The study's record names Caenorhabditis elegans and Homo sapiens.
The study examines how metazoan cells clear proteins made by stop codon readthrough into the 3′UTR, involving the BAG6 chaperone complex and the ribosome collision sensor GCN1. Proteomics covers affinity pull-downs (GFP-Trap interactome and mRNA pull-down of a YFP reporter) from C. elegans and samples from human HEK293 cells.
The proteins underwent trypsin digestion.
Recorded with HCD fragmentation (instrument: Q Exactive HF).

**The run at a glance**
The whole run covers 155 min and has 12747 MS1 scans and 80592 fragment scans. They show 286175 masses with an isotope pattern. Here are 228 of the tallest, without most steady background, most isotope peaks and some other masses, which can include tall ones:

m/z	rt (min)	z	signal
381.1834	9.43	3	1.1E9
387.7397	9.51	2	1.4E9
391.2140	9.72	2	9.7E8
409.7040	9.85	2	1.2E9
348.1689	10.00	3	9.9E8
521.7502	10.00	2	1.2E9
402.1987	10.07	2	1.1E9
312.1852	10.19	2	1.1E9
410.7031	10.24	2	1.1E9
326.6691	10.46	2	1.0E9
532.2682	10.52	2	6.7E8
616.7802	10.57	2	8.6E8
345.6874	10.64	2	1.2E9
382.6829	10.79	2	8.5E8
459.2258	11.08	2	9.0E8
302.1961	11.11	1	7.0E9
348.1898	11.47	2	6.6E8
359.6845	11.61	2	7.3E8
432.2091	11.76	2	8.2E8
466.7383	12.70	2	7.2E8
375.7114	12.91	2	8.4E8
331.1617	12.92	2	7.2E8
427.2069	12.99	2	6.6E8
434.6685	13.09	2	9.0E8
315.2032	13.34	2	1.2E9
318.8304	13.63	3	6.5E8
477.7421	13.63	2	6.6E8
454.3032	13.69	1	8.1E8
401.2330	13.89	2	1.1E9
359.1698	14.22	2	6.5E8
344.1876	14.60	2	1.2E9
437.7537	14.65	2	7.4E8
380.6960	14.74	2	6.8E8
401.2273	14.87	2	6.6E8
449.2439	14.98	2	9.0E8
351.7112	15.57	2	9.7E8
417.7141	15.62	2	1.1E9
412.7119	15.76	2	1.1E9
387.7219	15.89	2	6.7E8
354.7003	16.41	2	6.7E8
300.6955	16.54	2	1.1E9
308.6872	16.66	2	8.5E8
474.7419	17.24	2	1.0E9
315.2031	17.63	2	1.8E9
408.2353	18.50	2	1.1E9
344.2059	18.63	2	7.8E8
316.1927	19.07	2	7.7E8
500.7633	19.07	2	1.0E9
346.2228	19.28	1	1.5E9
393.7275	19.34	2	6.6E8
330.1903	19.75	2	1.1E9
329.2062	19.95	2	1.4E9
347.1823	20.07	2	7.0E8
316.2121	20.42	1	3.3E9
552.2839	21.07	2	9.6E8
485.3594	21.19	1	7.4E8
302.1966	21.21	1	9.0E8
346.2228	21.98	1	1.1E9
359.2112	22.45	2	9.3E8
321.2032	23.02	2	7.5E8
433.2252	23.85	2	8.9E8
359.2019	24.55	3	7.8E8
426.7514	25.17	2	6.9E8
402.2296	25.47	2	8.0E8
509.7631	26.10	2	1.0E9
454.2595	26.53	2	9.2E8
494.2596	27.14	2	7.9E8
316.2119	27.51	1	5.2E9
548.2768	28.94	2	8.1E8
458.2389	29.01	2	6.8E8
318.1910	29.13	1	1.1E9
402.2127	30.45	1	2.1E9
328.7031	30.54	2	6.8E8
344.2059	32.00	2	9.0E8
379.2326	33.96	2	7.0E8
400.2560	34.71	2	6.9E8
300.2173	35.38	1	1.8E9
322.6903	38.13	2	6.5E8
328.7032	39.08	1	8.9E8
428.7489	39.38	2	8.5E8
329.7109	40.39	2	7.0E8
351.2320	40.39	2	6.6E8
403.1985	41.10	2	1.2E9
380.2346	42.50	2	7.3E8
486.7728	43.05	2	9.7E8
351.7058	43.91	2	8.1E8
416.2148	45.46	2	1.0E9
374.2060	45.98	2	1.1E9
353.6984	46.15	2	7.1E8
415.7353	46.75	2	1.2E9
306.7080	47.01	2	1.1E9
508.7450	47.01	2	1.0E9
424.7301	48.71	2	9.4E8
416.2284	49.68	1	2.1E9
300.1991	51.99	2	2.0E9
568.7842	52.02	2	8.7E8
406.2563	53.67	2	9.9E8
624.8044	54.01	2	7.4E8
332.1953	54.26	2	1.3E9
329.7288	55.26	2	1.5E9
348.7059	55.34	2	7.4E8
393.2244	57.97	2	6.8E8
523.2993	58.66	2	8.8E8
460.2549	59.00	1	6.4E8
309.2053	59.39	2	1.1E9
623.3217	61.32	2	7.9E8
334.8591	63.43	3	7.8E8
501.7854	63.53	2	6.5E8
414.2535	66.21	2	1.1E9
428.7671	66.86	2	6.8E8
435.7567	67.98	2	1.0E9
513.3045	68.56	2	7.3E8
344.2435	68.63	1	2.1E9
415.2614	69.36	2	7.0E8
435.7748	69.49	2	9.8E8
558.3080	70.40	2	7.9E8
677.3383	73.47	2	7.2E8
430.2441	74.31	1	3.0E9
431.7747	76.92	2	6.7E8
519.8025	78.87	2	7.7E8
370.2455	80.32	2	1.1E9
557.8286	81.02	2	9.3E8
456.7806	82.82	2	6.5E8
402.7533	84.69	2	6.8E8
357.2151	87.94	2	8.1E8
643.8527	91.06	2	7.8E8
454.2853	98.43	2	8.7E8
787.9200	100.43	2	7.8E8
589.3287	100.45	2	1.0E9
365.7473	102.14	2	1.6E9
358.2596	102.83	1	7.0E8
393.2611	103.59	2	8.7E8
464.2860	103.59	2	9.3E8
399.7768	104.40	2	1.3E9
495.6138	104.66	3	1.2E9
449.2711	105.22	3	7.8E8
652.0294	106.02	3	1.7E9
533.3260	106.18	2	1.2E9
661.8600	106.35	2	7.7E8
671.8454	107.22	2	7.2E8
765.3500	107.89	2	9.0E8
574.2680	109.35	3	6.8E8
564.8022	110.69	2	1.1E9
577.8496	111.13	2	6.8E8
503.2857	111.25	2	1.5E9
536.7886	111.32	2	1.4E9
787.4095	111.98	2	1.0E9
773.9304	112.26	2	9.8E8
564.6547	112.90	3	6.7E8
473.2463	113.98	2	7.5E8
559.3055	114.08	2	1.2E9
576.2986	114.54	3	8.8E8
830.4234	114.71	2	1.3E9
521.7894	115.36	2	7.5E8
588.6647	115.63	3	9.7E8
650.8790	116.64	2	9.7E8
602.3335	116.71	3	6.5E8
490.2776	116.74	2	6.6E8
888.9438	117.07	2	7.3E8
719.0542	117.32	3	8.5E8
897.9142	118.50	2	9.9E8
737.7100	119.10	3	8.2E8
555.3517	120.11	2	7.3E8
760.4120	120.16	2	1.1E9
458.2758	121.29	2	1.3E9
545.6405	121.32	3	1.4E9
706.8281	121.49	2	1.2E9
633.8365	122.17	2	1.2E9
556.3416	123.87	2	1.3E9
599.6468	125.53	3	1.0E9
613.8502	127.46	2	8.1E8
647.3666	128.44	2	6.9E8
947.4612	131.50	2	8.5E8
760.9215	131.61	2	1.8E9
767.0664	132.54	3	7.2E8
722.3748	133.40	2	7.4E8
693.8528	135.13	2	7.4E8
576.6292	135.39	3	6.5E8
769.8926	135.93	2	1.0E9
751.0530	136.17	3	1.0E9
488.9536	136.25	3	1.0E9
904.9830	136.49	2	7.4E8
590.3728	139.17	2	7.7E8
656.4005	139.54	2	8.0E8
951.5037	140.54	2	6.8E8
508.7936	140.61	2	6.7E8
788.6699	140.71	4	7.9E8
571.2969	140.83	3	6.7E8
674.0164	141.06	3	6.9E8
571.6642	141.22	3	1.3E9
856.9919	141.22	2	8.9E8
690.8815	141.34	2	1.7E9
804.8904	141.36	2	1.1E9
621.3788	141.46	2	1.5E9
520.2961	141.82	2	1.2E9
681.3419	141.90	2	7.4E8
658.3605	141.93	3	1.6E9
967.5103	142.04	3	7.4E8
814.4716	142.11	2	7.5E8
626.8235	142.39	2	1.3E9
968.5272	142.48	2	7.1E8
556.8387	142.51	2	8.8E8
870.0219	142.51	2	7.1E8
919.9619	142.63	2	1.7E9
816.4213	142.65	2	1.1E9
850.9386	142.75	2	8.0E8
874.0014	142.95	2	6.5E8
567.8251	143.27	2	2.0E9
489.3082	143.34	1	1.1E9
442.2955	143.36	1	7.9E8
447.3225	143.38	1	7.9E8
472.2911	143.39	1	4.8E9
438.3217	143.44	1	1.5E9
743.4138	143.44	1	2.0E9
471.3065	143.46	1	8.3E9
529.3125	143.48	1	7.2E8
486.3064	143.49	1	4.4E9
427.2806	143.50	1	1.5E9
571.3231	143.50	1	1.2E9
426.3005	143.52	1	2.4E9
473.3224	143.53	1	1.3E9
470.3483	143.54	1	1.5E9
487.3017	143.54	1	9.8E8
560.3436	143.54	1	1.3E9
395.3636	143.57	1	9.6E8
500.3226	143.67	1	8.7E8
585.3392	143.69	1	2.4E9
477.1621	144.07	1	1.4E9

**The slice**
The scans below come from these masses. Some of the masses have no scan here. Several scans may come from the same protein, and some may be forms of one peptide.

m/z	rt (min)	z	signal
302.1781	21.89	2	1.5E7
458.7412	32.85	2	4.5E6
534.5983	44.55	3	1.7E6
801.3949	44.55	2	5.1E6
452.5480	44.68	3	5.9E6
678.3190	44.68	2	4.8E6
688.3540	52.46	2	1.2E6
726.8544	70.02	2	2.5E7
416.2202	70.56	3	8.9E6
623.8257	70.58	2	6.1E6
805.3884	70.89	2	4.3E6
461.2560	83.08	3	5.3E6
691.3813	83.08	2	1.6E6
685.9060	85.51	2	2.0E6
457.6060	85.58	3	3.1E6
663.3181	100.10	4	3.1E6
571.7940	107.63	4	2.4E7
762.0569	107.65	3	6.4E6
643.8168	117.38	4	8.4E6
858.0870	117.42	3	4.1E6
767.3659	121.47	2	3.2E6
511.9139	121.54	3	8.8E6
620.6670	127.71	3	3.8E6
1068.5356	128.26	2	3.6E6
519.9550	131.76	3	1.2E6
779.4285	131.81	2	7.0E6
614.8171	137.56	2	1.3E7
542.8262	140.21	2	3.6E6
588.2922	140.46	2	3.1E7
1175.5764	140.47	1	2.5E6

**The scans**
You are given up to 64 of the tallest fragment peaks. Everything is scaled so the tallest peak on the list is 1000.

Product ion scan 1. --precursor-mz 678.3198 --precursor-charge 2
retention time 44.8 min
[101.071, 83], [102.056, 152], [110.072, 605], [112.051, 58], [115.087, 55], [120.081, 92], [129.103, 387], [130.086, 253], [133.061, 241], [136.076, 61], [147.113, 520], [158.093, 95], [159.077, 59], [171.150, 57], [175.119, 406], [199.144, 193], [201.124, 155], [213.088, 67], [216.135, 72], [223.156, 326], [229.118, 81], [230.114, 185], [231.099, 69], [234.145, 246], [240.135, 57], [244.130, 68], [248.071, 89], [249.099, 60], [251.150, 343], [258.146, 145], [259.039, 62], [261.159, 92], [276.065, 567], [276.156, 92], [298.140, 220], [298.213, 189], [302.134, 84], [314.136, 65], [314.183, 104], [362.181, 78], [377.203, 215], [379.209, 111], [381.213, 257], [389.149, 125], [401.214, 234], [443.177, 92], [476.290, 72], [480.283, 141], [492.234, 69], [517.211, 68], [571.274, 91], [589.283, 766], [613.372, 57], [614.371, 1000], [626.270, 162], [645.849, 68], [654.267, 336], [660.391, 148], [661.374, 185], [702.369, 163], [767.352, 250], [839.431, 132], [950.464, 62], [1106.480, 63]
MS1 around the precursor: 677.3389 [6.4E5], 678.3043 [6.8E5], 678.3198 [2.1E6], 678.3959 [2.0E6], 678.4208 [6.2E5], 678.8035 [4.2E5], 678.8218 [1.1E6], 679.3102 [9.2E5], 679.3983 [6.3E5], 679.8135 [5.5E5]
Proposed peptide: DC[+57.0215]IQHIPDTEK (0.99)
Source protein: Phosphoethanolamine N-methyltransferase 2 (pmt-2, Q22993)
Assigned peaks: 589.283 = y5; 110.072 = Imm-H; 276.065 = b2; 147.113 = y1; 129.103 = y1-H2O; 654.267 = b5; 130.086 = y1-NH3; 767.352 = b6; 377.203 = y3; 702.369 = y6; 626.270 = a5; 102.056 = Imm-E; 258.146 = y2-H2O; 839.431 = y7; 389.149 = b3; 379.209 = internal IQH; 276.156 = y2; 443.177 = internal PDTE; 571.274 = y5-H2O; 248.071 = a2; 101.071 = Imm-Q; 492.234 = y4; 517.211 = b4; 314.136 = internal PDT; 950.464 = y8-NH3

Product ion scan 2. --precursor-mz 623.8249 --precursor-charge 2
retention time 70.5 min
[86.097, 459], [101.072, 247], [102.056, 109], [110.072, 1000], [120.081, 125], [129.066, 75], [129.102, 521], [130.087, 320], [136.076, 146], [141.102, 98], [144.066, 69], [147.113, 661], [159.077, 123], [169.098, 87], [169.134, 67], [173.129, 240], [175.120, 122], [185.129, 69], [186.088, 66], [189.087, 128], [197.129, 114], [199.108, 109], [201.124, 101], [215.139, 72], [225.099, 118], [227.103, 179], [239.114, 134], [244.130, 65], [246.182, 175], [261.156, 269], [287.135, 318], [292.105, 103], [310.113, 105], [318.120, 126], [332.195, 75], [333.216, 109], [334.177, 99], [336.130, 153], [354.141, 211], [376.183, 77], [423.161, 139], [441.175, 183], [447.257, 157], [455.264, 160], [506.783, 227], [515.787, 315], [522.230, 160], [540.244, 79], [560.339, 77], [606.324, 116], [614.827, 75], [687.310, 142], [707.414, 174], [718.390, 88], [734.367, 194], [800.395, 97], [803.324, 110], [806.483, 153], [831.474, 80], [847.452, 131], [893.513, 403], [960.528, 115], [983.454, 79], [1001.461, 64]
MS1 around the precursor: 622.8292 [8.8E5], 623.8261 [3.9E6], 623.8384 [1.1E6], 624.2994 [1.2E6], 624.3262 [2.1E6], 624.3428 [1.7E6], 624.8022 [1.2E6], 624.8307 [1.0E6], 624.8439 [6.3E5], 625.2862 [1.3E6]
Proposed peptide: DTHSVFLNSVK (0.99)
Source protein: Dolichyl-diphosphooligosaccharide--protein glycosyltransferase 48 kDa subunit (ostb-1, P45971)
Assigned peaks: 110.072 = Imm-H; 147.113 = y1; 129.102 = y1-H2O; 86.097 = Imm-L/I; 893.513 = y8; 130.087 = y1-NH3; 515.787 = y9^2; 506.783 = y9-H2O^2; 354.141 = b3; 441.175 = b4; 246.182 = y2; 707.414 = y6; 522.230 = b5-H2O; 447.257 = y4; 806.483 = y7; 336.130 = b3-H2O; 687.310 = b6; 423.161 = b4-H2O; 239.114 = internal TH; 189.087 = a2; 120.081 = Imm-F; 225.099 = internal HS; 333.216 = y3; 334.177 = internal SVF; 800.395 = b7; 540.244 = b5; 983.454 = b9-H2O; 560.339 = y5; 614.827 = precursor-H2O^2; 1001.461 = b9

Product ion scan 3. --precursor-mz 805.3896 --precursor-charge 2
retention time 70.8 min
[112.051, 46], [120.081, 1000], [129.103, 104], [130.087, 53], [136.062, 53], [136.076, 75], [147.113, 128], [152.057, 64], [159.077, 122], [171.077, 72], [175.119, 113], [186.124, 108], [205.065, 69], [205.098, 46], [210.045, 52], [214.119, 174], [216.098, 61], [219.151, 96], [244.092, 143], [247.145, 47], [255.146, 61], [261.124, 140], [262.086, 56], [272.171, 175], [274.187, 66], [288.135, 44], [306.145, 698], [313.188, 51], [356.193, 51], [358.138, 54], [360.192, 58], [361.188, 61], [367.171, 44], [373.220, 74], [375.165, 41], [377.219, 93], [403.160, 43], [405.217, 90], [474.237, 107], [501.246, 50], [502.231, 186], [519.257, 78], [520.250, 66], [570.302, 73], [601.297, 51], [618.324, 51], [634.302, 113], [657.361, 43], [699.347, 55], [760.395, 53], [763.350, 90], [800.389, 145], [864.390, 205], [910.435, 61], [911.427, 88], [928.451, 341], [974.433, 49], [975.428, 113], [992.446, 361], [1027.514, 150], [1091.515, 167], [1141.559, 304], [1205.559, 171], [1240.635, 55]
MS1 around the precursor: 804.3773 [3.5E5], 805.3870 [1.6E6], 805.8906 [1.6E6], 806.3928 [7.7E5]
Proposed peptide: TGFVNVQTENM[+15.9949]TPR (0.99)
Source protein: Phosphoethanolamine N-methyltransferase 2 (pmt-2, Q22993)
Assigned peaks: 120.081 = Imm-F; 306.145 = b3; 992.446 = y8; 928.451 = y8-CH4SO; 1141.559 = y10-CH4SO; 864.390 = y7; 502.231 = b5-NH3; 272.171 = y2; 214.119 = internal VN; 1205.559 = y10; 1091.515 = y9; 1027.514 = y9-CH4SO; 800.389 = y7-CH4SO; 244.092 = internal EN; 159.077 = b2; 175.119 = y1; 634.302 = y5; 975.428 = y8-NH3; 186.124 = internal VN-CO; 219.151 = internal FV-CO; 377.219 = a4; 405.217 = b4; 519.257 = b5; 373.220 = y3; 570.302 = y5-CH4SO; 520.250 = y4; 216.098 = internal EN-CO; 361.188 = internal FVN; 255.146 = y2-NH3; 262.086 = internal NM[+15.9949]; 699.347 = y6-CH4SO; 1240.635 = y11-CH4SO; 601.297 = b6-NH3; 313.188 = internal VNV; 356.193 = y3-NH3; 618.324 = b6; 501.246 = b5-H2O; 974.433 = y8-H2O; 247.145 = internal FV; 205.098 = internal GF; 288.135 = b3-H2O

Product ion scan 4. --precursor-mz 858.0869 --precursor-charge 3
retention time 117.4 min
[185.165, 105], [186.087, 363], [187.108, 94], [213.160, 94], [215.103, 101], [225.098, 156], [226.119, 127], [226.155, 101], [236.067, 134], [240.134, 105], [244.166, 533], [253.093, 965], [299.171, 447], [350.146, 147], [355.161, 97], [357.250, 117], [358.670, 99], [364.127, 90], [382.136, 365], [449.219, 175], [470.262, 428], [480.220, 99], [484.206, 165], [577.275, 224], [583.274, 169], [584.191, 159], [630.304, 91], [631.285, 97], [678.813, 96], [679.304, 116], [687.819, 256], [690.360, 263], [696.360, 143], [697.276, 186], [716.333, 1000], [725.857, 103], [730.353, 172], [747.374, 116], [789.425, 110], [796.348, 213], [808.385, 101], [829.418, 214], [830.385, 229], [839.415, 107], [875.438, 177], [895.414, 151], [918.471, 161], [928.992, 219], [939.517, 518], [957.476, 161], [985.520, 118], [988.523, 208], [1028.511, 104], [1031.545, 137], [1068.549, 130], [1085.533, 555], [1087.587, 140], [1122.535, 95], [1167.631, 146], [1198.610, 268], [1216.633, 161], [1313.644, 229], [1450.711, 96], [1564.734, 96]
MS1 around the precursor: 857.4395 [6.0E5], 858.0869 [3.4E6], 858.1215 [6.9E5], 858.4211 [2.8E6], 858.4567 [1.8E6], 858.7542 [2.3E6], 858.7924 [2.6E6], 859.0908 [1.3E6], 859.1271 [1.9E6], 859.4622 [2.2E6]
Proposed peptide: DHESDLVVLNHDIGAQLPGGNSER (0.99)
Source protein: Saccharopine dehydrogenase (aass-1, U4PFH6)
Assigned peaks: 716.333 = y7; 253.093 = b2; 1085.533 = y11; 382.136 = b3; 1198.610 = y12; 687.819 = b12^2; 1313.644 = y13; 829.418 = y8; 796.348 = b7; 697.276 = b6; 957.476 = y9; 584.191 = b5; 225.098 = a2; 895.414 = b8; 679.304 = b12-NH3^2; 839.415 = y16^2; 185.165 = internal LV-CO; 1028.511 = y10; 725.857 = y14^2; 808.385 = b15^2; 480.220 = internal LNHD; 358.670 = y7^2; 1450.711 = y14; 678.813 = b12-H2O^2; 1564.734 = y15; 1122.535 = b10; 213.160 = internal LV; 630.304 = b11^2; 364.127 = b3-H2O

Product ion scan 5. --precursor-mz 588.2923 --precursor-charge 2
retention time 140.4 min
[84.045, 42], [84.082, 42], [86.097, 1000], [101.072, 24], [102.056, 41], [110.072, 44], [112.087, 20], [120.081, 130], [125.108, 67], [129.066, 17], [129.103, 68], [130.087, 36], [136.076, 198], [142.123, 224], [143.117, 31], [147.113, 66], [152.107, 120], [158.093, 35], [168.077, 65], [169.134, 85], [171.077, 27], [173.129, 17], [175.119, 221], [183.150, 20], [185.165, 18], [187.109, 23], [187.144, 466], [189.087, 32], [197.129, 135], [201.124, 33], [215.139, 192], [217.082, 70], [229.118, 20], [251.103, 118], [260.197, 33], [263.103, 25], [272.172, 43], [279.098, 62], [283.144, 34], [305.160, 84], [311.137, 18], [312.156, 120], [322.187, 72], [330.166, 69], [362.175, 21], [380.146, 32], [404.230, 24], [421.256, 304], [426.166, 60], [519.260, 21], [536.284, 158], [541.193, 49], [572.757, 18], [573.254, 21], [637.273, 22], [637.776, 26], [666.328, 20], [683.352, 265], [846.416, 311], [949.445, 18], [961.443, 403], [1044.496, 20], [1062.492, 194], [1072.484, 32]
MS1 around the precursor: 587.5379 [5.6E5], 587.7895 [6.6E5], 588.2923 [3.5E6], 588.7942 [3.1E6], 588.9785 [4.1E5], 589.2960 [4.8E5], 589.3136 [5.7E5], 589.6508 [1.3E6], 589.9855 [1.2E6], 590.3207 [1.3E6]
Proposed peptide: LTDYFDVFR (0.99)
Source protein: Phosphoethanolamine N-methyltransferase 2 (pmt-2, Q22993)
Assigned peaks: 86.097 = Imm-L/I; 187.144 = a2; 961.443 = y7; 846.416 = y6; 421.256 = y3; 683.352 = y5; 175.119 = y1; 136.076 = Imm-Y; 1062.492 = y8; 215.139 = b2; 536.284 = y4; 197.129 = b2-H2O; 120.081 = Imm-F; 312.156 = b3-H2O; 251.103 = internal DY-CO; 305.160 = y2-NH3; 322.187 = y2; 217.082 = internal TD; 330.166 = b3; 279.098 = internal DY; 426.166 = internal DYF; 541.193 = internal DYFD; 158.093 = y1-NH3; 283.144 = internal YF-CO; 189.087 = internal TD-CO; 380.146 = internal TDY; 263.103 = internal FD; 404.230 = y3-NH3; 519.260 = y4-NH3; 362.175 = internal FDV; 666.328 = y5-NH3; 112.087 = Imm-R-NH3; 311.137 = internal YF

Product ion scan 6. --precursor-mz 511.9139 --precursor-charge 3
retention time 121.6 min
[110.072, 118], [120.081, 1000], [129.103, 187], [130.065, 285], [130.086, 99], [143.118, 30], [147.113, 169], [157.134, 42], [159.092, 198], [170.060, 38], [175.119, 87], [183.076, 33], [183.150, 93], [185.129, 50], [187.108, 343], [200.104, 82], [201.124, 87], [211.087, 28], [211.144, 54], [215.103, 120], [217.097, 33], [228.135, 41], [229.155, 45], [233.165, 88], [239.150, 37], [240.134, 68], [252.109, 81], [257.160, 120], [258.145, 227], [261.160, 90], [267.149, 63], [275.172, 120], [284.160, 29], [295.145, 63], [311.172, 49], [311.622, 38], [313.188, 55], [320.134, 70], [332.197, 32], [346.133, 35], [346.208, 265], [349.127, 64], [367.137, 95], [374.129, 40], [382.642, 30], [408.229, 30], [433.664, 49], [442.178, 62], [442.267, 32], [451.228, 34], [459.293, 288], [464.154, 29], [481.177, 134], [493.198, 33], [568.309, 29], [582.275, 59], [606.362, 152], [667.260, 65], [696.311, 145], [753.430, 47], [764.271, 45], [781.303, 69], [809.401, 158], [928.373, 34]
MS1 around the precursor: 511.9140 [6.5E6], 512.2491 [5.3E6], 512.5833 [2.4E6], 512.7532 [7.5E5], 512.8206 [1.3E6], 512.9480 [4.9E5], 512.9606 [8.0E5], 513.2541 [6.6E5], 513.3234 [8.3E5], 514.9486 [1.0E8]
Proposed peptide: DNHNWNFFLAQK (0.99)
Source protein: Phosphoethanolamine N-methyltransferase 2 (pmt-2, Q22993)
Assigned peaks: 120.081 = Imm-F; 459.293 = y4; 346.208 = y3; 258.145 = y2-NH3; 159.092 = Imm-W; 129.103 = y1-H2O; 147.113 = y1; 606.362 = y5; 481.177 = b4; 275.172 = y2; 257.160 = y2-H2O; 110.072 = Imm-H; 130.086 = y1-NH3; 367.137 = b3; 261.160 = internal FL; 233.165 = internal FL-CO; 200.104 = internal AQ; 252.109 = internal NH; 781.303 = b6; 667.260 = b5; 349.127 = b3-H2O; 295.145 = internal FF; 267.149 = internal FF-CO; 313.188 = internal LAQ; 185.129 = internal LA; 753.430 = y6; 764.271 = b6-NH3; 157.134 = internal LA-CO; 928.373 = b7; 332.197 = internal FLA; 442.267 = y4-NH3; 408.229 = internal FFL; 382.642 = b6-NH3^2; 464.154 = b4-NH3

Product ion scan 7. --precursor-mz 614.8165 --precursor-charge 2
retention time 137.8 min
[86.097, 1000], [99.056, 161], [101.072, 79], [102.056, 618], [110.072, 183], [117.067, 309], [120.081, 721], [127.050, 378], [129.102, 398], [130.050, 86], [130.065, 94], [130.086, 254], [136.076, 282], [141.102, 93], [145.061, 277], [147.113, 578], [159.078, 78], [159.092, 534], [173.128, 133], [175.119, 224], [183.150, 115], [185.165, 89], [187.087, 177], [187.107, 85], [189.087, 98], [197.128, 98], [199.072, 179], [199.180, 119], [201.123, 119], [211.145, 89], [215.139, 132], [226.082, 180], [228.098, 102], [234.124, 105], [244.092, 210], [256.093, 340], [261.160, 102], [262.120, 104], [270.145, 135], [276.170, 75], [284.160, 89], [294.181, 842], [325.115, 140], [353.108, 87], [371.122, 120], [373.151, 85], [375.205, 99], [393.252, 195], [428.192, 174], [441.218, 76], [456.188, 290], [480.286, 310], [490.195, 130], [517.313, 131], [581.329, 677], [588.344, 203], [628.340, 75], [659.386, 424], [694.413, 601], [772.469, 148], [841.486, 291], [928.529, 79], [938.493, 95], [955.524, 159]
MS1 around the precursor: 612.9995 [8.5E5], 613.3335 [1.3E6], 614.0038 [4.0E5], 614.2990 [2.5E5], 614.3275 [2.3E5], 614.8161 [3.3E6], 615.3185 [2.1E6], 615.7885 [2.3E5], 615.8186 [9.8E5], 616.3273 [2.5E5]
Proposed peptide: GSENFLTSVFK (0.99)
Source protein: Piwi domain-containing protein (csr-1, H2KZD5)
Assigned peaks: 86.097 = Imm-L/I; 294.181 = y2; 120.081 = Imm-F; 581.329 = y5; 102.056 = Imm-E; 694.413 = y6; 147.113 = y1; 129.102 = y1-H2O; 127.050 = b2-H2O; 256.093 = b3-H2O; 480.286 = y4; 117.067 = a2; 841.486 = y7; 145.061 = b2; 130.086 = y1-NH3; 244.092 = internal EN; 393.252 = y3; 226.082 = internal EN-H2O; 955.524 = y8; 215.139 = internal LT; 371.122 = b4-NH3; 234.124 = internal NF-CO; 262.120 = internal NF; 261.160 = internal FL; 375.205 = internal NFL; 189.087 = internal TS; 197.128 = internal LT-H2O; 938.493 = y8-NH3; 187.107 = internal SV; 276.170 = y2-H2O

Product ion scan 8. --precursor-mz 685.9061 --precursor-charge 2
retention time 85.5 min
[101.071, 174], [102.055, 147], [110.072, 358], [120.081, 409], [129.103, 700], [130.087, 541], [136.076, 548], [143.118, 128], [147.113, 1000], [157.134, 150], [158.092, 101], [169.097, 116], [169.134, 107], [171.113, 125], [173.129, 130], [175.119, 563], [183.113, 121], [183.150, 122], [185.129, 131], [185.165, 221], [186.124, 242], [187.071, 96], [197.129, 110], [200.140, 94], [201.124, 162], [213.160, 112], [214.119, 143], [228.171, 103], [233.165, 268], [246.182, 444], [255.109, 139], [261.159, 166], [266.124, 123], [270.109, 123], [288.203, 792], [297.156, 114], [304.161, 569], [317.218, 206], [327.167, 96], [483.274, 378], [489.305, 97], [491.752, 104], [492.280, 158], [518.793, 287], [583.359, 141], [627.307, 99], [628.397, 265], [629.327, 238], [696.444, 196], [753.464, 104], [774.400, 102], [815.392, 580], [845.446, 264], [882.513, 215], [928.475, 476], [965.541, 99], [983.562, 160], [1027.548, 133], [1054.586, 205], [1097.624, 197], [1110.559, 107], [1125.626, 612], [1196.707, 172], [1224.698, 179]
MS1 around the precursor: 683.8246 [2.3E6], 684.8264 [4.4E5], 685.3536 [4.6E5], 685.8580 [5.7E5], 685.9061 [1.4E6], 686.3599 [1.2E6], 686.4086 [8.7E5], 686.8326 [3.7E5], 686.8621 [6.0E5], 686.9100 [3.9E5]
Proposed peptide: DRVLVLGETAAVK (0.99)
Source protein: Dolichyl-diphosphooligosaccharide--protein glycosyltransferase 48 kDa subunit (ostb-1, P45971)
Assigned peaks: 147.113 = y1; 129.103 = y1-H2O; 1125.626 = b11; 130.087 = y1-NH3; 246.182 = y2; 483.274 = b9-H2O^2; 518.793 = b10-H2O^2; 628.397 = y12^2; 882.513 = b8; 317.218 = y3; 1054.586 = b10; 696.444 = b6; 1224.698 = b12; 1196.707 = a12; 983.562 = b9; 492.280 = b9^2; 102.055 = Imm-E; 583.359 = b5; 255.109 = b2-NH3; 753.464 = b7; 228.171 = y2-H2O; 965.541 = b9-H2O; 489.305 = y5

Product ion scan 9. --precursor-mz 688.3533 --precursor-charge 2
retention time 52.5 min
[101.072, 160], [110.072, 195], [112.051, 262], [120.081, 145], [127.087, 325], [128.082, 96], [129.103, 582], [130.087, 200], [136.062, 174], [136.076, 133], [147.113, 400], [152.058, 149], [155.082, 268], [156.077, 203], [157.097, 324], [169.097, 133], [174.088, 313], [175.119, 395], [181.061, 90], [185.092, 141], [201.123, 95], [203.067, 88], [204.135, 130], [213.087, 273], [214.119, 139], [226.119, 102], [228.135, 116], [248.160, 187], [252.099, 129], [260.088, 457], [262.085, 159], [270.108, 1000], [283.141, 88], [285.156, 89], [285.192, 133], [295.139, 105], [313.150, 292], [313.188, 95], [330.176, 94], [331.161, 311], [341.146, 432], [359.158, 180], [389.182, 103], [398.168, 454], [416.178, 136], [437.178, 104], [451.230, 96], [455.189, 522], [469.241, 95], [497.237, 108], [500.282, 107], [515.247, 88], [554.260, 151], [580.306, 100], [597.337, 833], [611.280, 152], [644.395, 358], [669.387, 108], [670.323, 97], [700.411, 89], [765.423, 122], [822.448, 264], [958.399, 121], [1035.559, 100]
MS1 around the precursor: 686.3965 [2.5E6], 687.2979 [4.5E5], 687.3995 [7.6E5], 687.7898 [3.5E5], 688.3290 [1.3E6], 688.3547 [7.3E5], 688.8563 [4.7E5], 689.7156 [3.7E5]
Proposed peptide: GEPGGVGPIGPPGER (0.40) / none of these (0.60)
Source protein: Collagen alpha-1(II) chain (COL2A1, P02458, Homo sapiens), if the peptide is right
Assigned peaks: 398.168 = b5; 341.146 = b4; 175.119 = y1; 313.150 = a4; 822.448 = y8; 554.260 = b7; 497.237 = b6; 1035.559 = y11; 469.241 = a6

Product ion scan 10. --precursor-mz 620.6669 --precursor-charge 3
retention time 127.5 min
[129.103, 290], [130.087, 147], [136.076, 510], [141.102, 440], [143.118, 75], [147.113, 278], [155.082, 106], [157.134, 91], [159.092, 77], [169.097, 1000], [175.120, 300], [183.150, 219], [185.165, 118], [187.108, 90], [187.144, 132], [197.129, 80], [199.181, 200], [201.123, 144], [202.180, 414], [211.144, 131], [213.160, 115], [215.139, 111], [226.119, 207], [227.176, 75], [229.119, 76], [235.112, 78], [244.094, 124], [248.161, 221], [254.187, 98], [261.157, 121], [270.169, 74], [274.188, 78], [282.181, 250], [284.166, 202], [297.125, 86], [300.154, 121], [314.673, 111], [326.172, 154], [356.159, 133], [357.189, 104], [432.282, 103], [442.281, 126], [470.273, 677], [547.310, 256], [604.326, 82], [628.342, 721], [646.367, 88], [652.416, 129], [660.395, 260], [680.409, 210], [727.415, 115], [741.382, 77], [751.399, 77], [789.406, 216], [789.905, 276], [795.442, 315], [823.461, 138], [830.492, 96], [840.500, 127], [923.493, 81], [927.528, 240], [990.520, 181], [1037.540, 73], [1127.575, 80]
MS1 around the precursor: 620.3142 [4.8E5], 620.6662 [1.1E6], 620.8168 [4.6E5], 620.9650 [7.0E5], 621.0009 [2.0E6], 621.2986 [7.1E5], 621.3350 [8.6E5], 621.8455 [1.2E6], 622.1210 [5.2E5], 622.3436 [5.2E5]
Proposed peptide: ARELPLDQNYIDALTK (0.99)
Source protein: Small ribosomal subunit protein uS15m (mrps-15, Q9NAP9)
Assigned peaks: 470.273 = b4; 136.076 = Imm-Y; 795.442 = b7; 129.103 = y1-H2O; 147.113 = y1; 660.395 = y6; 547.310 = y5; 248.161 = y2; 680.409 = b6; 284.166 = b5^2; 326.172 = internal PLD; 130.087 = y1-NH3; 823.461 = y7; 652.416 = a6; 442.281 = a4; 300.154 = internal IDA; 357.189 = b3; 432.282 = y4; 923.493 = b8; 1037.540 = b9

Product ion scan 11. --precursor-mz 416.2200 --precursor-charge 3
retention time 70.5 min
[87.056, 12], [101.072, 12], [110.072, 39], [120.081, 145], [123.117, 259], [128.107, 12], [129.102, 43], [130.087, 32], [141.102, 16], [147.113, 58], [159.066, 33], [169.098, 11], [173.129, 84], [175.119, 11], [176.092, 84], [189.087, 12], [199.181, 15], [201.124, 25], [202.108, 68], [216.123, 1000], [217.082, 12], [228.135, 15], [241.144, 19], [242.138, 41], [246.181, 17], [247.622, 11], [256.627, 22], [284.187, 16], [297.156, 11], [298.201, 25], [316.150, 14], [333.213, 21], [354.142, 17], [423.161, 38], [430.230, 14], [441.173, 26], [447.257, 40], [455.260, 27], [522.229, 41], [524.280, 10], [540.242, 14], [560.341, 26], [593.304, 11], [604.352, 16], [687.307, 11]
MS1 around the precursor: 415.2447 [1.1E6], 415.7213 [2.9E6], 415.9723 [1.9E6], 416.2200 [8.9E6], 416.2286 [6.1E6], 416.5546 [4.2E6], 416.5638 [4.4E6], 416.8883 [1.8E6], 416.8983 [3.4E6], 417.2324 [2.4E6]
The same neutral mass as scan 2, in a different charge state and at about the same time. Shared peaks include that scan's b4, b5, b6, y1, y2, y3, y4 and y5.
Proposed peptide: DTHSVFLNSVK (0.99)
Source protein: Dolichyl-diphosphooligosaccharide--protein glycosyltransferase 48 kDa subunit (ostb-1, P45971)
Assigned peaks: 120.081 = Imm-F; 147.113 = y1; 129.102 = y1-H2O; 522.229 = b5-H2O; 447.257 = y4; 110.072 = Imm-H; 423.161 = b4-H2O; 130.087 = y1-NH3; 441.173 = b4; 560.341 = y5; 333.213 = y3; 354.142 = b3; 246.181 = y2; 430.230 = y4-NH3; 540.242 = b5; 87.056 = Imm-N; 217.082 = b2; 189.087 = a2; 687.307 = b6

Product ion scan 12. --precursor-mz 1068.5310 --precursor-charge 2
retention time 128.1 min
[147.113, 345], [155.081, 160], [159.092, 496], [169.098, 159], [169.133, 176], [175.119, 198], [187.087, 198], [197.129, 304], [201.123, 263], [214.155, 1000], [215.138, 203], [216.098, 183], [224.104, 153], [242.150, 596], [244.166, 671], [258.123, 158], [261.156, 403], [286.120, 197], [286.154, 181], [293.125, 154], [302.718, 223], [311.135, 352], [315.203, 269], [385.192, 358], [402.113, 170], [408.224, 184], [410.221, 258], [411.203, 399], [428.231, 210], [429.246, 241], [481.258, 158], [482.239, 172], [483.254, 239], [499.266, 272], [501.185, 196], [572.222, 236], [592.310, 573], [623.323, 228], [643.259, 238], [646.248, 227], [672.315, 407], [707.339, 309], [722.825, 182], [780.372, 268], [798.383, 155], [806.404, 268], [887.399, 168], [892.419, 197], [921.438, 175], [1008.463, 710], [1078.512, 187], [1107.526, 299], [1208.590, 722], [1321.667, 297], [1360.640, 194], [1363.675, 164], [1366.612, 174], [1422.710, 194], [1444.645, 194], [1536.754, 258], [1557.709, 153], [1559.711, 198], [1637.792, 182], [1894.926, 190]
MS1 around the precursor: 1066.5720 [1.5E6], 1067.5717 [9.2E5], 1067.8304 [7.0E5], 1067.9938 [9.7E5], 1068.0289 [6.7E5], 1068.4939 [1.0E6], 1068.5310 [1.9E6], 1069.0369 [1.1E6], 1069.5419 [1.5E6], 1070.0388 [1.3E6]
Proposed peptide: QIWATNTITVSDVDYNAPK (0.90)
Source protein: Piwi domain-containing protein (csr-1, H2KZD5)
Assigned peaks: 214.155 = a2; 1208.590 = y11; 1008.463 = y9; 244.166 = y2; 242.150 = b2; 592.310 = y5; 159.092 = Imm-W; 411.203 = b3-NH3; 147.113 = y1; 707.339 = y6; 197.129 = internal TI-H2O; 1107.526 = y10; 1321.667 = y12; 499.266 = b4; 315.203 = y3; 806.404 = y7; 201.123 = internal TV; 410.221 = b3-H2O; 1536.754 = y14; 429.246 = y4; 428.231 = b3; 215.138 = internal TI; 1422.710 = y13; 1894.926 = y17; 216.098 = internal TN; 1637.792 = y15; 921.438 = y8; 482.239 = b4-NH3; 169.098 = internal AP; 481.258 = b4-H2O; 258.123 = internal WA; 798.383 = b7-NH3

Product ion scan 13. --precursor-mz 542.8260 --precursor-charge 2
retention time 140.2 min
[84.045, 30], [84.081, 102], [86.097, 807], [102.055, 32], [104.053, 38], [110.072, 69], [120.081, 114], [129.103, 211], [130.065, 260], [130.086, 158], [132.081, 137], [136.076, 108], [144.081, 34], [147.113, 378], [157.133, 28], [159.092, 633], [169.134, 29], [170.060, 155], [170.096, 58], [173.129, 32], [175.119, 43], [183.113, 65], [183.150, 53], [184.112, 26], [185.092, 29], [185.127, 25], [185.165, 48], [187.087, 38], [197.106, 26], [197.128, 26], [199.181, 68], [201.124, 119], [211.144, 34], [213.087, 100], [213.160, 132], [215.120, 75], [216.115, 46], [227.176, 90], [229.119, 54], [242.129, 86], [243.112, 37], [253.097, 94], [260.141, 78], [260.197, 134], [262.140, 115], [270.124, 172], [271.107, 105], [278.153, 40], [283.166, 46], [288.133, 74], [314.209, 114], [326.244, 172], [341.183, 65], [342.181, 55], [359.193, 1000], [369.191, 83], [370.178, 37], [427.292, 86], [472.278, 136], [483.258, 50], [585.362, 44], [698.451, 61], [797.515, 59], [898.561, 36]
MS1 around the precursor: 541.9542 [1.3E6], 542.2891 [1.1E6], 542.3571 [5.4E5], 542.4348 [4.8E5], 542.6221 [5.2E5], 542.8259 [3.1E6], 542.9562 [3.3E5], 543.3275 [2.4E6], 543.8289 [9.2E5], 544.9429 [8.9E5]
Proposed peptide: WTVLLIPDK (0.99)
Source protein: Ubiquitin-conjugating enzyme E2 ubc-18 (ubc-18, Q21633)
Assigned peaks: 359.193 = y3; 86.097 = Imm-L/I; 159.092 = Imm-W; 147.113 = y1; 129.103 = y1-H2O; 270.124 = b2-H2O; 326.244 = internal VLL; 130.086 = y1-NH3; 472.278 = y4; 213.160 = internal VL; 201.124 = internal TV; 262.140 = y2; 314.209 = internal TVL; 84.081 = Imm-K-NH3; 213.087 = internal PD; 227.176 = internal LL; 427.292 = internal TVLL; 369.191 = b3-H2O; 260.141 = a2; 288.133 = b2; 199.181 = internal LL-CO; 183.113 = internal TV-H2O; 341.183 = y3-H2O; 698.451 = y6; 797.515 = y7; 183.150 = internal IP-CO; 185.165 = internal VL-CO; 585.362 = y5; 898.561 = y8; 211.144 = internal IP; 173.129 = internal TV-CO; 185.092 = internal PD-CO

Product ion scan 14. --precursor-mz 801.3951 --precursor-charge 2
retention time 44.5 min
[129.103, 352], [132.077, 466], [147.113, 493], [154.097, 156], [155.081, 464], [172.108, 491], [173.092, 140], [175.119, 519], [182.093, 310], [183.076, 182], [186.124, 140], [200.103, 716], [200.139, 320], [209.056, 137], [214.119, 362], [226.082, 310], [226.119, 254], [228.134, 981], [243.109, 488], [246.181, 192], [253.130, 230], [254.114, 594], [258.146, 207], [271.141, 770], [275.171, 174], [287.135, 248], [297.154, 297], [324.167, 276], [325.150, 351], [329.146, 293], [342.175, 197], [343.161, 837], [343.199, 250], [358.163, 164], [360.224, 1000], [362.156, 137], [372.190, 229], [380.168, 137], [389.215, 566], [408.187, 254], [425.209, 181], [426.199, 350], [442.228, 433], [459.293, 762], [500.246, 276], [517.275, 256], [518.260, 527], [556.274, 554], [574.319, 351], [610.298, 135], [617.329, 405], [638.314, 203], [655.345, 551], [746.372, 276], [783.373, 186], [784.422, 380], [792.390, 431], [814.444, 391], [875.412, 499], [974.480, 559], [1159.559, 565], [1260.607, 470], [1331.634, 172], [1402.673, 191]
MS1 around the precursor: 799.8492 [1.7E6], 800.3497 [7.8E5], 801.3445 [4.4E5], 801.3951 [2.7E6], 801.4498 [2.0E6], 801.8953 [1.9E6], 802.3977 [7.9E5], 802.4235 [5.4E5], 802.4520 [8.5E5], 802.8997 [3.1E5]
Proposed peptide: QAAATGQVEEVENQK (0.99)
Source protein: Brix domain-containing protein (lpd-6, O44991)
Assigned peaks: 228.134 = internal QV; 343.161 = internal VEN; 271.141 = b3; 200.103 = b2; 254.114 = b3-NH3; 389.215 = y3; 1159.559 = y10; 974.480 = y8; 518.260 = y4; 875.412 = y7; 147.113 = y1; 172.108 = a2; 243.109 = internal NQ; 1260.607 = y11; 155.081 = internal AT-H2O; 792.390 = precursor-H2O^2; 617.329 = y5; 214.119 = internal AAA; 129.103 = y1-H2O; 325.150 = b4-NH3; 426.199 = b5-NH3; 200.139 = internal QV-CO; 182.093 = b2-H2O; 324.167 = b4-H2O; 746.372 = y6; 500.246 = b6; 287.135 = internal TGQ; 253.130 = b3-H2O; 372.190 = y3-NH3; 258.146 = y2-NH3; 342.175 = b4; 1402.673 = y13; 183.076 = b2-NH3; 275.171 = y2; 1331.634 = y12; 358.163 = internal VEE; 173.092 = internal AT; 610.298 = b7-H2O

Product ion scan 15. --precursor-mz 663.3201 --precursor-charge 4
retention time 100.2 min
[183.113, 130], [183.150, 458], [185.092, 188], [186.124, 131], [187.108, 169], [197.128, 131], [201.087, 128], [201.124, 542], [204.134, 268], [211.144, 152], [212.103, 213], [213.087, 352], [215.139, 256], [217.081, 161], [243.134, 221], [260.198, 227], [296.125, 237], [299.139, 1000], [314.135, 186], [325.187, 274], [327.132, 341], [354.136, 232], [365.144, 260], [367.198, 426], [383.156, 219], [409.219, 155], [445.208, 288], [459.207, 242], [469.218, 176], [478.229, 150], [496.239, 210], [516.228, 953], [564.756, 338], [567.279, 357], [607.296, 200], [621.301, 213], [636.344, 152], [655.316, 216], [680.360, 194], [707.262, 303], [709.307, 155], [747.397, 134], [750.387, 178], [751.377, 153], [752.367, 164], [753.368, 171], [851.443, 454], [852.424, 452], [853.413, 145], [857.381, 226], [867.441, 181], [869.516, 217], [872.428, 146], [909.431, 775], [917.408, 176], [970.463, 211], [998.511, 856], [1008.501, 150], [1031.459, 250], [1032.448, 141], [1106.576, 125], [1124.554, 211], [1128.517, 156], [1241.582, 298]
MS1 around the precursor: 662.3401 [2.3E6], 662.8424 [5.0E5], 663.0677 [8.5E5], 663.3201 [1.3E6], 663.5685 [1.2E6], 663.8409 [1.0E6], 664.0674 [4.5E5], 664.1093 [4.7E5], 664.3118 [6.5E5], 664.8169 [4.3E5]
Proposed peptide: GGHHGNM[+15.9949]PINPLPDTSVGGDIAEYGK selected as M+1 (0.85) / GGH[+15.9949]HGNMPINPLPDTSVGGDIAEYGK selected as M+1 (0.05) / GGHH[+15.9949]GNMPINPLPDTSVGGDIAEYGK selected as M+1 (0.05)
These differ only in where the modification sits.
Source protein: Piwi domain-containing protein (csr-1, H2KZD5)
Assigned peaks under the best match: 516.228 = b10^2; 909.431 = y9; 852.424 = y8; 367.198 = y3; 567.279 = y5; 564.756 = b11^2; 707.262 = b7; 1241.582 = b12; 325.187 = internal PIN; 204.134 = y2; 1031.459 = b10; 459.207 = b9^2; 296.125 = internal PDT-H2O; 354.136 = b7^2; 621.301 = b12^2; 496.239 = y4; 680.360 = y6; 314.135 = internal PDT; 917.408 = b9; 187.108 = y2-NH3; 752.367 = y15-H2O^2; 1128.517 = b11; 1008.501 = y10; 478.229 = y4-H2O; 853.413 = b9-CH4SO; 186.124 = y2-H2O

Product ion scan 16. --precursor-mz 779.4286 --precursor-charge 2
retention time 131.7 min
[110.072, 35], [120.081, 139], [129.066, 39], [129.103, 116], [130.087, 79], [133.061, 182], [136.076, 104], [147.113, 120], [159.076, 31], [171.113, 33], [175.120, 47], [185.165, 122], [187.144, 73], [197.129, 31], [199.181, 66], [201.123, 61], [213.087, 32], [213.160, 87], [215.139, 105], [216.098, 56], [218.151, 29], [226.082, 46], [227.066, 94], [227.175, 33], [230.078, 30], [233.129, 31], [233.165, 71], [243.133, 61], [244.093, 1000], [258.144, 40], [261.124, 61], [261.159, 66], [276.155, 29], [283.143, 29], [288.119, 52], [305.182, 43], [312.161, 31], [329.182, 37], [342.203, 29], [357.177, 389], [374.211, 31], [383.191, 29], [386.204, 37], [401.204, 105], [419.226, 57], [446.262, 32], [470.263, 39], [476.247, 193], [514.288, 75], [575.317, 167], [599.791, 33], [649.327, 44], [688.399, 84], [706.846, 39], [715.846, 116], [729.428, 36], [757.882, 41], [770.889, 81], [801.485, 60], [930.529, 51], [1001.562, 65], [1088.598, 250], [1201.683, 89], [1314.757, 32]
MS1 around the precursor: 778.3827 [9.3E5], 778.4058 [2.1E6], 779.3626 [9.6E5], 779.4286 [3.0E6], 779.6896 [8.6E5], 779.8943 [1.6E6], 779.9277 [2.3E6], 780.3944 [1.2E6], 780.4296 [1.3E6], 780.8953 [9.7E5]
Proposed peptide: DQLISAELIVGNSAK (0.99)
Source protein: Dolichyl-diphosphooligosaccharide--protein glycosyltransferase 48 kDa subunit (ostb-1, P45971)
Assigned peaks: 244.093 = b2; 357.177 = b3; 1088.598 = y11; 476.247 = y5; 575.317 = y6; 185.165 = internal IV-CO; 147.113 = y1; 129.103 = y1-H2O; 401.204 = internal ISAE; 215.139 = internal EL-CO; 227.066 = b2-NH3; 1201.683 = y12; 213.160 = internal IV; 688.399 = y7; 130.087 = y1-NH3; 199.181 = internal LI-CO; 1001.562 = y10; 243.133 = internal EL; 201.123 = y2-NH3; 801.485 = y8; 419.226 = y4; 216.098 = a2; 288.119 = internal SAE; 930.529 = y9; 226.082 = b2-H2O; 305.182 = y3; 470.263 = b4; 329.182 = a3; 227.175 = internal LI; 1314.757 = y13; 159.076 = internal SA; 218.151 = y2

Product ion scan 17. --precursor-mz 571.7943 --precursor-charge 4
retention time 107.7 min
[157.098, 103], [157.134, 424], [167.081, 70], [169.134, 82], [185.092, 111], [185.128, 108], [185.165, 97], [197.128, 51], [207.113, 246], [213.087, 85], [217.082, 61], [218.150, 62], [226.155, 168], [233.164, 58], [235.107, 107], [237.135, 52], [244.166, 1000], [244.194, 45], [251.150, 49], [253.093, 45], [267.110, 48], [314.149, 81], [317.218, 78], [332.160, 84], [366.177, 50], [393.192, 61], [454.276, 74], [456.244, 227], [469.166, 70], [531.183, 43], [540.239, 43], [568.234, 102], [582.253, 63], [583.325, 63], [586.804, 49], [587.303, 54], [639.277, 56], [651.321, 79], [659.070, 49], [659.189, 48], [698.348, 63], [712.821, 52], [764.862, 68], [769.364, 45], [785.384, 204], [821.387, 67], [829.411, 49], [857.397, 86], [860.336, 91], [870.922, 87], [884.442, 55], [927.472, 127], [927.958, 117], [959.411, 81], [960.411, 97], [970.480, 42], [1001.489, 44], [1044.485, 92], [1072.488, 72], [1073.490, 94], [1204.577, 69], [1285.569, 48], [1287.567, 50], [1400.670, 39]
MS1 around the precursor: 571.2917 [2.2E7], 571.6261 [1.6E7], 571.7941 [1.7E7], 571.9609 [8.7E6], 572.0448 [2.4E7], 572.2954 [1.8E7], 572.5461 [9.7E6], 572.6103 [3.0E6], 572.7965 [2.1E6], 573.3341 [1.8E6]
Proposed peptide: VPSFLVIRDDEEVSDEHVAK (0.99)
Source protein: Piwi domain-containing protein (csr-1, H2KZD5)
Assigned peaks: 785.384 = y7; 927.472 = y16^2; 870.922 = y15^2; 169.134 = a2; 317.218 = y3; 454.276 = y4; 821.387 = y14^2; 583.325 = y5; 698.348 = y6; 218.150 = y2; 393.192 = y7^2; 884.442 = y8; 197.128 = b2

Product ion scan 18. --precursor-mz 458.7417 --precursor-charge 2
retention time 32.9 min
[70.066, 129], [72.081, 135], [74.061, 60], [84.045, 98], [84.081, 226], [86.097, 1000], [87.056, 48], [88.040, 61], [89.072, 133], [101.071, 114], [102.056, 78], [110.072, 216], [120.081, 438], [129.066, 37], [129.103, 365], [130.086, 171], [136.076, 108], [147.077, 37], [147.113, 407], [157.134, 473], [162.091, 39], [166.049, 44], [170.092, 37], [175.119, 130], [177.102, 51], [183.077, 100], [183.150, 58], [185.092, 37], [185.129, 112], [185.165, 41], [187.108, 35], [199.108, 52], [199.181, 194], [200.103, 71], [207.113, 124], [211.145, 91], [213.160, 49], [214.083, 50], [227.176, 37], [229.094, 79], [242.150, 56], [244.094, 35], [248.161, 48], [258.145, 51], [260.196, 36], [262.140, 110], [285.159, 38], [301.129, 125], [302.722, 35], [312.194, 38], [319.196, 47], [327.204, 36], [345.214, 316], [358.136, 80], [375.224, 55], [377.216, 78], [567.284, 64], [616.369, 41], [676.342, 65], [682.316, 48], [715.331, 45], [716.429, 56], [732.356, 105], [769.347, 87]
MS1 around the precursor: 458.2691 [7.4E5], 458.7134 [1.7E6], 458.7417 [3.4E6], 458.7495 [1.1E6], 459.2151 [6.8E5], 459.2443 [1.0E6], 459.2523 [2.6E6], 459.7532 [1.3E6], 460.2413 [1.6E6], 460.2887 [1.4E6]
Proposed peptide: ALNNELDK (0.95)
Source protein: Small ribosomal subunit protein uS15m (mrps-15, Q9NAP9)
Assigned peaks: 86.097 = Imm-L/I; 157.134 = a2; 147.113 = y1; 129.103 = y1-H2O; 84.081 = Imm-K-NH3; 130.086 = y1-NH3; 185.129 = b2; 262.140 = y2; 732.356 = y6; 84.045 = Imm-E-H2O; 358.136 = internal NNE; 102.056 = Imm-E; 88.040 = Imm-D; 375.224 = y3; 87.056 = Imm-N; 715.331 = y6-NH3

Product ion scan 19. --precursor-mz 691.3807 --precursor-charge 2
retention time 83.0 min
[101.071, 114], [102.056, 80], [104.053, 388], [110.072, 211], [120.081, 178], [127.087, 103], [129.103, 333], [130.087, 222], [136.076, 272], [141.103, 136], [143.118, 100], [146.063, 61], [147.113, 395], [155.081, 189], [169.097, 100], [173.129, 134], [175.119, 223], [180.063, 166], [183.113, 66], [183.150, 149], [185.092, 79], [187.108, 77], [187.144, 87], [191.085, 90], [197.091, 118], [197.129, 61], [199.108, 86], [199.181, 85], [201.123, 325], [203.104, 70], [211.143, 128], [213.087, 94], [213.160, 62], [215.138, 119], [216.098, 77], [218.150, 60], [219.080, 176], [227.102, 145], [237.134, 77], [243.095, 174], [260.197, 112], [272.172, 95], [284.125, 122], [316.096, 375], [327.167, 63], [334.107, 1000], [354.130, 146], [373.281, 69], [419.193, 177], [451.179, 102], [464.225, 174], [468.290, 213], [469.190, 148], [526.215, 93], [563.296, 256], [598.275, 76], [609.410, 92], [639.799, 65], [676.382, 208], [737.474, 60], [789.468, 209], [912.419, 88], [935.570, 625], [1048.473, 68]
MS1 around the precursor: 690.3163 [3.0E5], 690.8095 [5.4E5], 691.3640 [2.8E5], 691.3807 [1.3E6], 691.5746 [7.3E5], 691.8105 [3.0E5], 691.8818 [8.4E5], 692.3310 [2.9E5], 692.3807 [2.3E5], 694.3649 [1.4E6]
Proposed peptide: MSDIPTQHVLLK (0.99)
Source protein: Piwi domain-containing protein (csr-1, H2KZD5)
Assigned peaks: 334.107 = b3; 935.570 = y8; 147.113 = y1; 104.053 = Imm-M; 316.096 = b3-H2O; 129.103 = y1-H2O; 563.296 = internal PTQHV; 130.087 = y1-NH3; 468.290 = y8^2; 110.072 = Imm-H; 676.382 = internal PTQHVL; 219.080 = b2; 464.225 = internal PTQH; 101.071 = Imm-Q; 260.197 = y2; 609.410 = y5; 191.085 = a2; 373.281 = y3; 327.167 = internal PTQ; 737.474 = y6

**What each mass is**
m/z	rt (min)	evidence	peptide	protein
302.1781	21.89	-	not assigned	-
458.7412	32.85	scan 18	ALNNELDK	mrps-15
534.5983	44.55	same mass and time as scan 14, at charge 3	QAAATGQVEEVENQK	lpd-6
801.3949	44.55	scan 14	QAAATGQVEEVENQK	lpd-6
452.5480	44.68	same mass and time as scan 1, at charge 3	DC[+57.0215]IQHIPDTEK	pmt-2
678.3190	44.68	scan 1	DC[+57.0215]IQHIPDTEK	pmt-2
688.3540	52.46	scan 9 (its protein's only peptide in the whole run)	GEPGGVGPIGPPGER (only a guess)	COL2A1, if the peptide is right (rests on one peptide)
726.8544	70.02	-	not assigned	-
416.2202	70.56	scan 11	DTHSVFLNSVK	ostb-1
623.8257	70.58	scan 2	DTHSVFLNSVK	ostb-1
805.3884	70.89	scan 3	TGFVNVQTENM[+15.9949]TPR	pmt-2
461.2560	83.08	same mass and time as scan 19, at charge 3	MSDIPTQHVLLK	csr-1
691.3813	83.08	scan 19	MSDIPTQHVLLK	csr-1
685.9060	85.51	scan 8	DRVLVLGETAAVK	ostb-1
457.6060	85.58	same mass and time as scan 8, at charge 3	DRVLVLGETAAVK	ostb-1
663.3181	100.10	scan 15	GGHHGNM[+15.9949]PINPLPDTSVGGDIAEYGK selected as M+1 (site uncertain)	csr-1
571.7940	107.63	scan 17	VPSFLVIRDDEEVSDEHVAK	csr-1
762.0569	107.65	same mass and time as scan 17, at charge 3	VPSFLVIRDDEEVSDEHVAK	csr-1
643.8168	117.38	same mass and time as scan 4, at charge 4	DHESDLVVLNHDIGAQLPGGNSER	aass-1
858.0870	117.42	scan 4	DHESDLVVLNHDIGAQLPGGNSER	aass-1
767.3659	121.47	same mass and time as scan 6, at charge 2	DNHNWNFFLAQK	pmt-2
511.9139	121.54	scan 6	DNHNWNFFLAQK	pmt-2
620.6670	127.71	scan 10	ARELPLDQNYIDALTK	mrps-15
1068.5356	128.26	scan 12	QIWATNTITVSDVDYNAPK	csr-1
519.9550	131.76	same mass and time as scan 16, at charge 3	DQLISAELIVGNSAK	ostb-1
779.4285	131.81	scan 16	DQLISAELIVGNSAK	ostb-1
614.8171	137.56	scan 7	GSENFLTSVFK	csr-1
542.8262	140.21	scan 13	WTVLLIPDK	ubc-18
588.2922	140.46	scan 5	LTDYFDVFR	pmt-2
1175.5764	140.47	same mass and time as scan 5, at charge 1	LTDYFDVFR	pmt-2

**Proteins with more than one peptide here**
- Scans 1, 3, 5 and 6: 4 peptides of Phosphoethanolamine N-methyltransferase 2 (pmt-2, Q22993). These scans cover residues 119-127, 299-309, 364-377 and 422-433 of its 437 residues.
- Scans 2, 8, 11 and 16: 3 peptides of Dolichyl-diphosphooligosaccharide--protein glycosyltransferase 48 kDa subunit (ostb-1, P45971). These scans cover residues 21-44 and 155-169 of its 445 residues.
- Scans 7, 12, 15, 17 and 19: 5 peptides of Piwi domain-containing protein (csr-1, H2KZD5). These scans cover residues 441-459, 649-659, 696-707, 898-923 and 940-959 of its 1030 residues.
- Scans 10 and 18: 2 peptides of Small ribosomal subunit protein uS15m (mrps-15, Q9NAP9). These scans cover residues 43-58 and 273-280 of its 330 residues.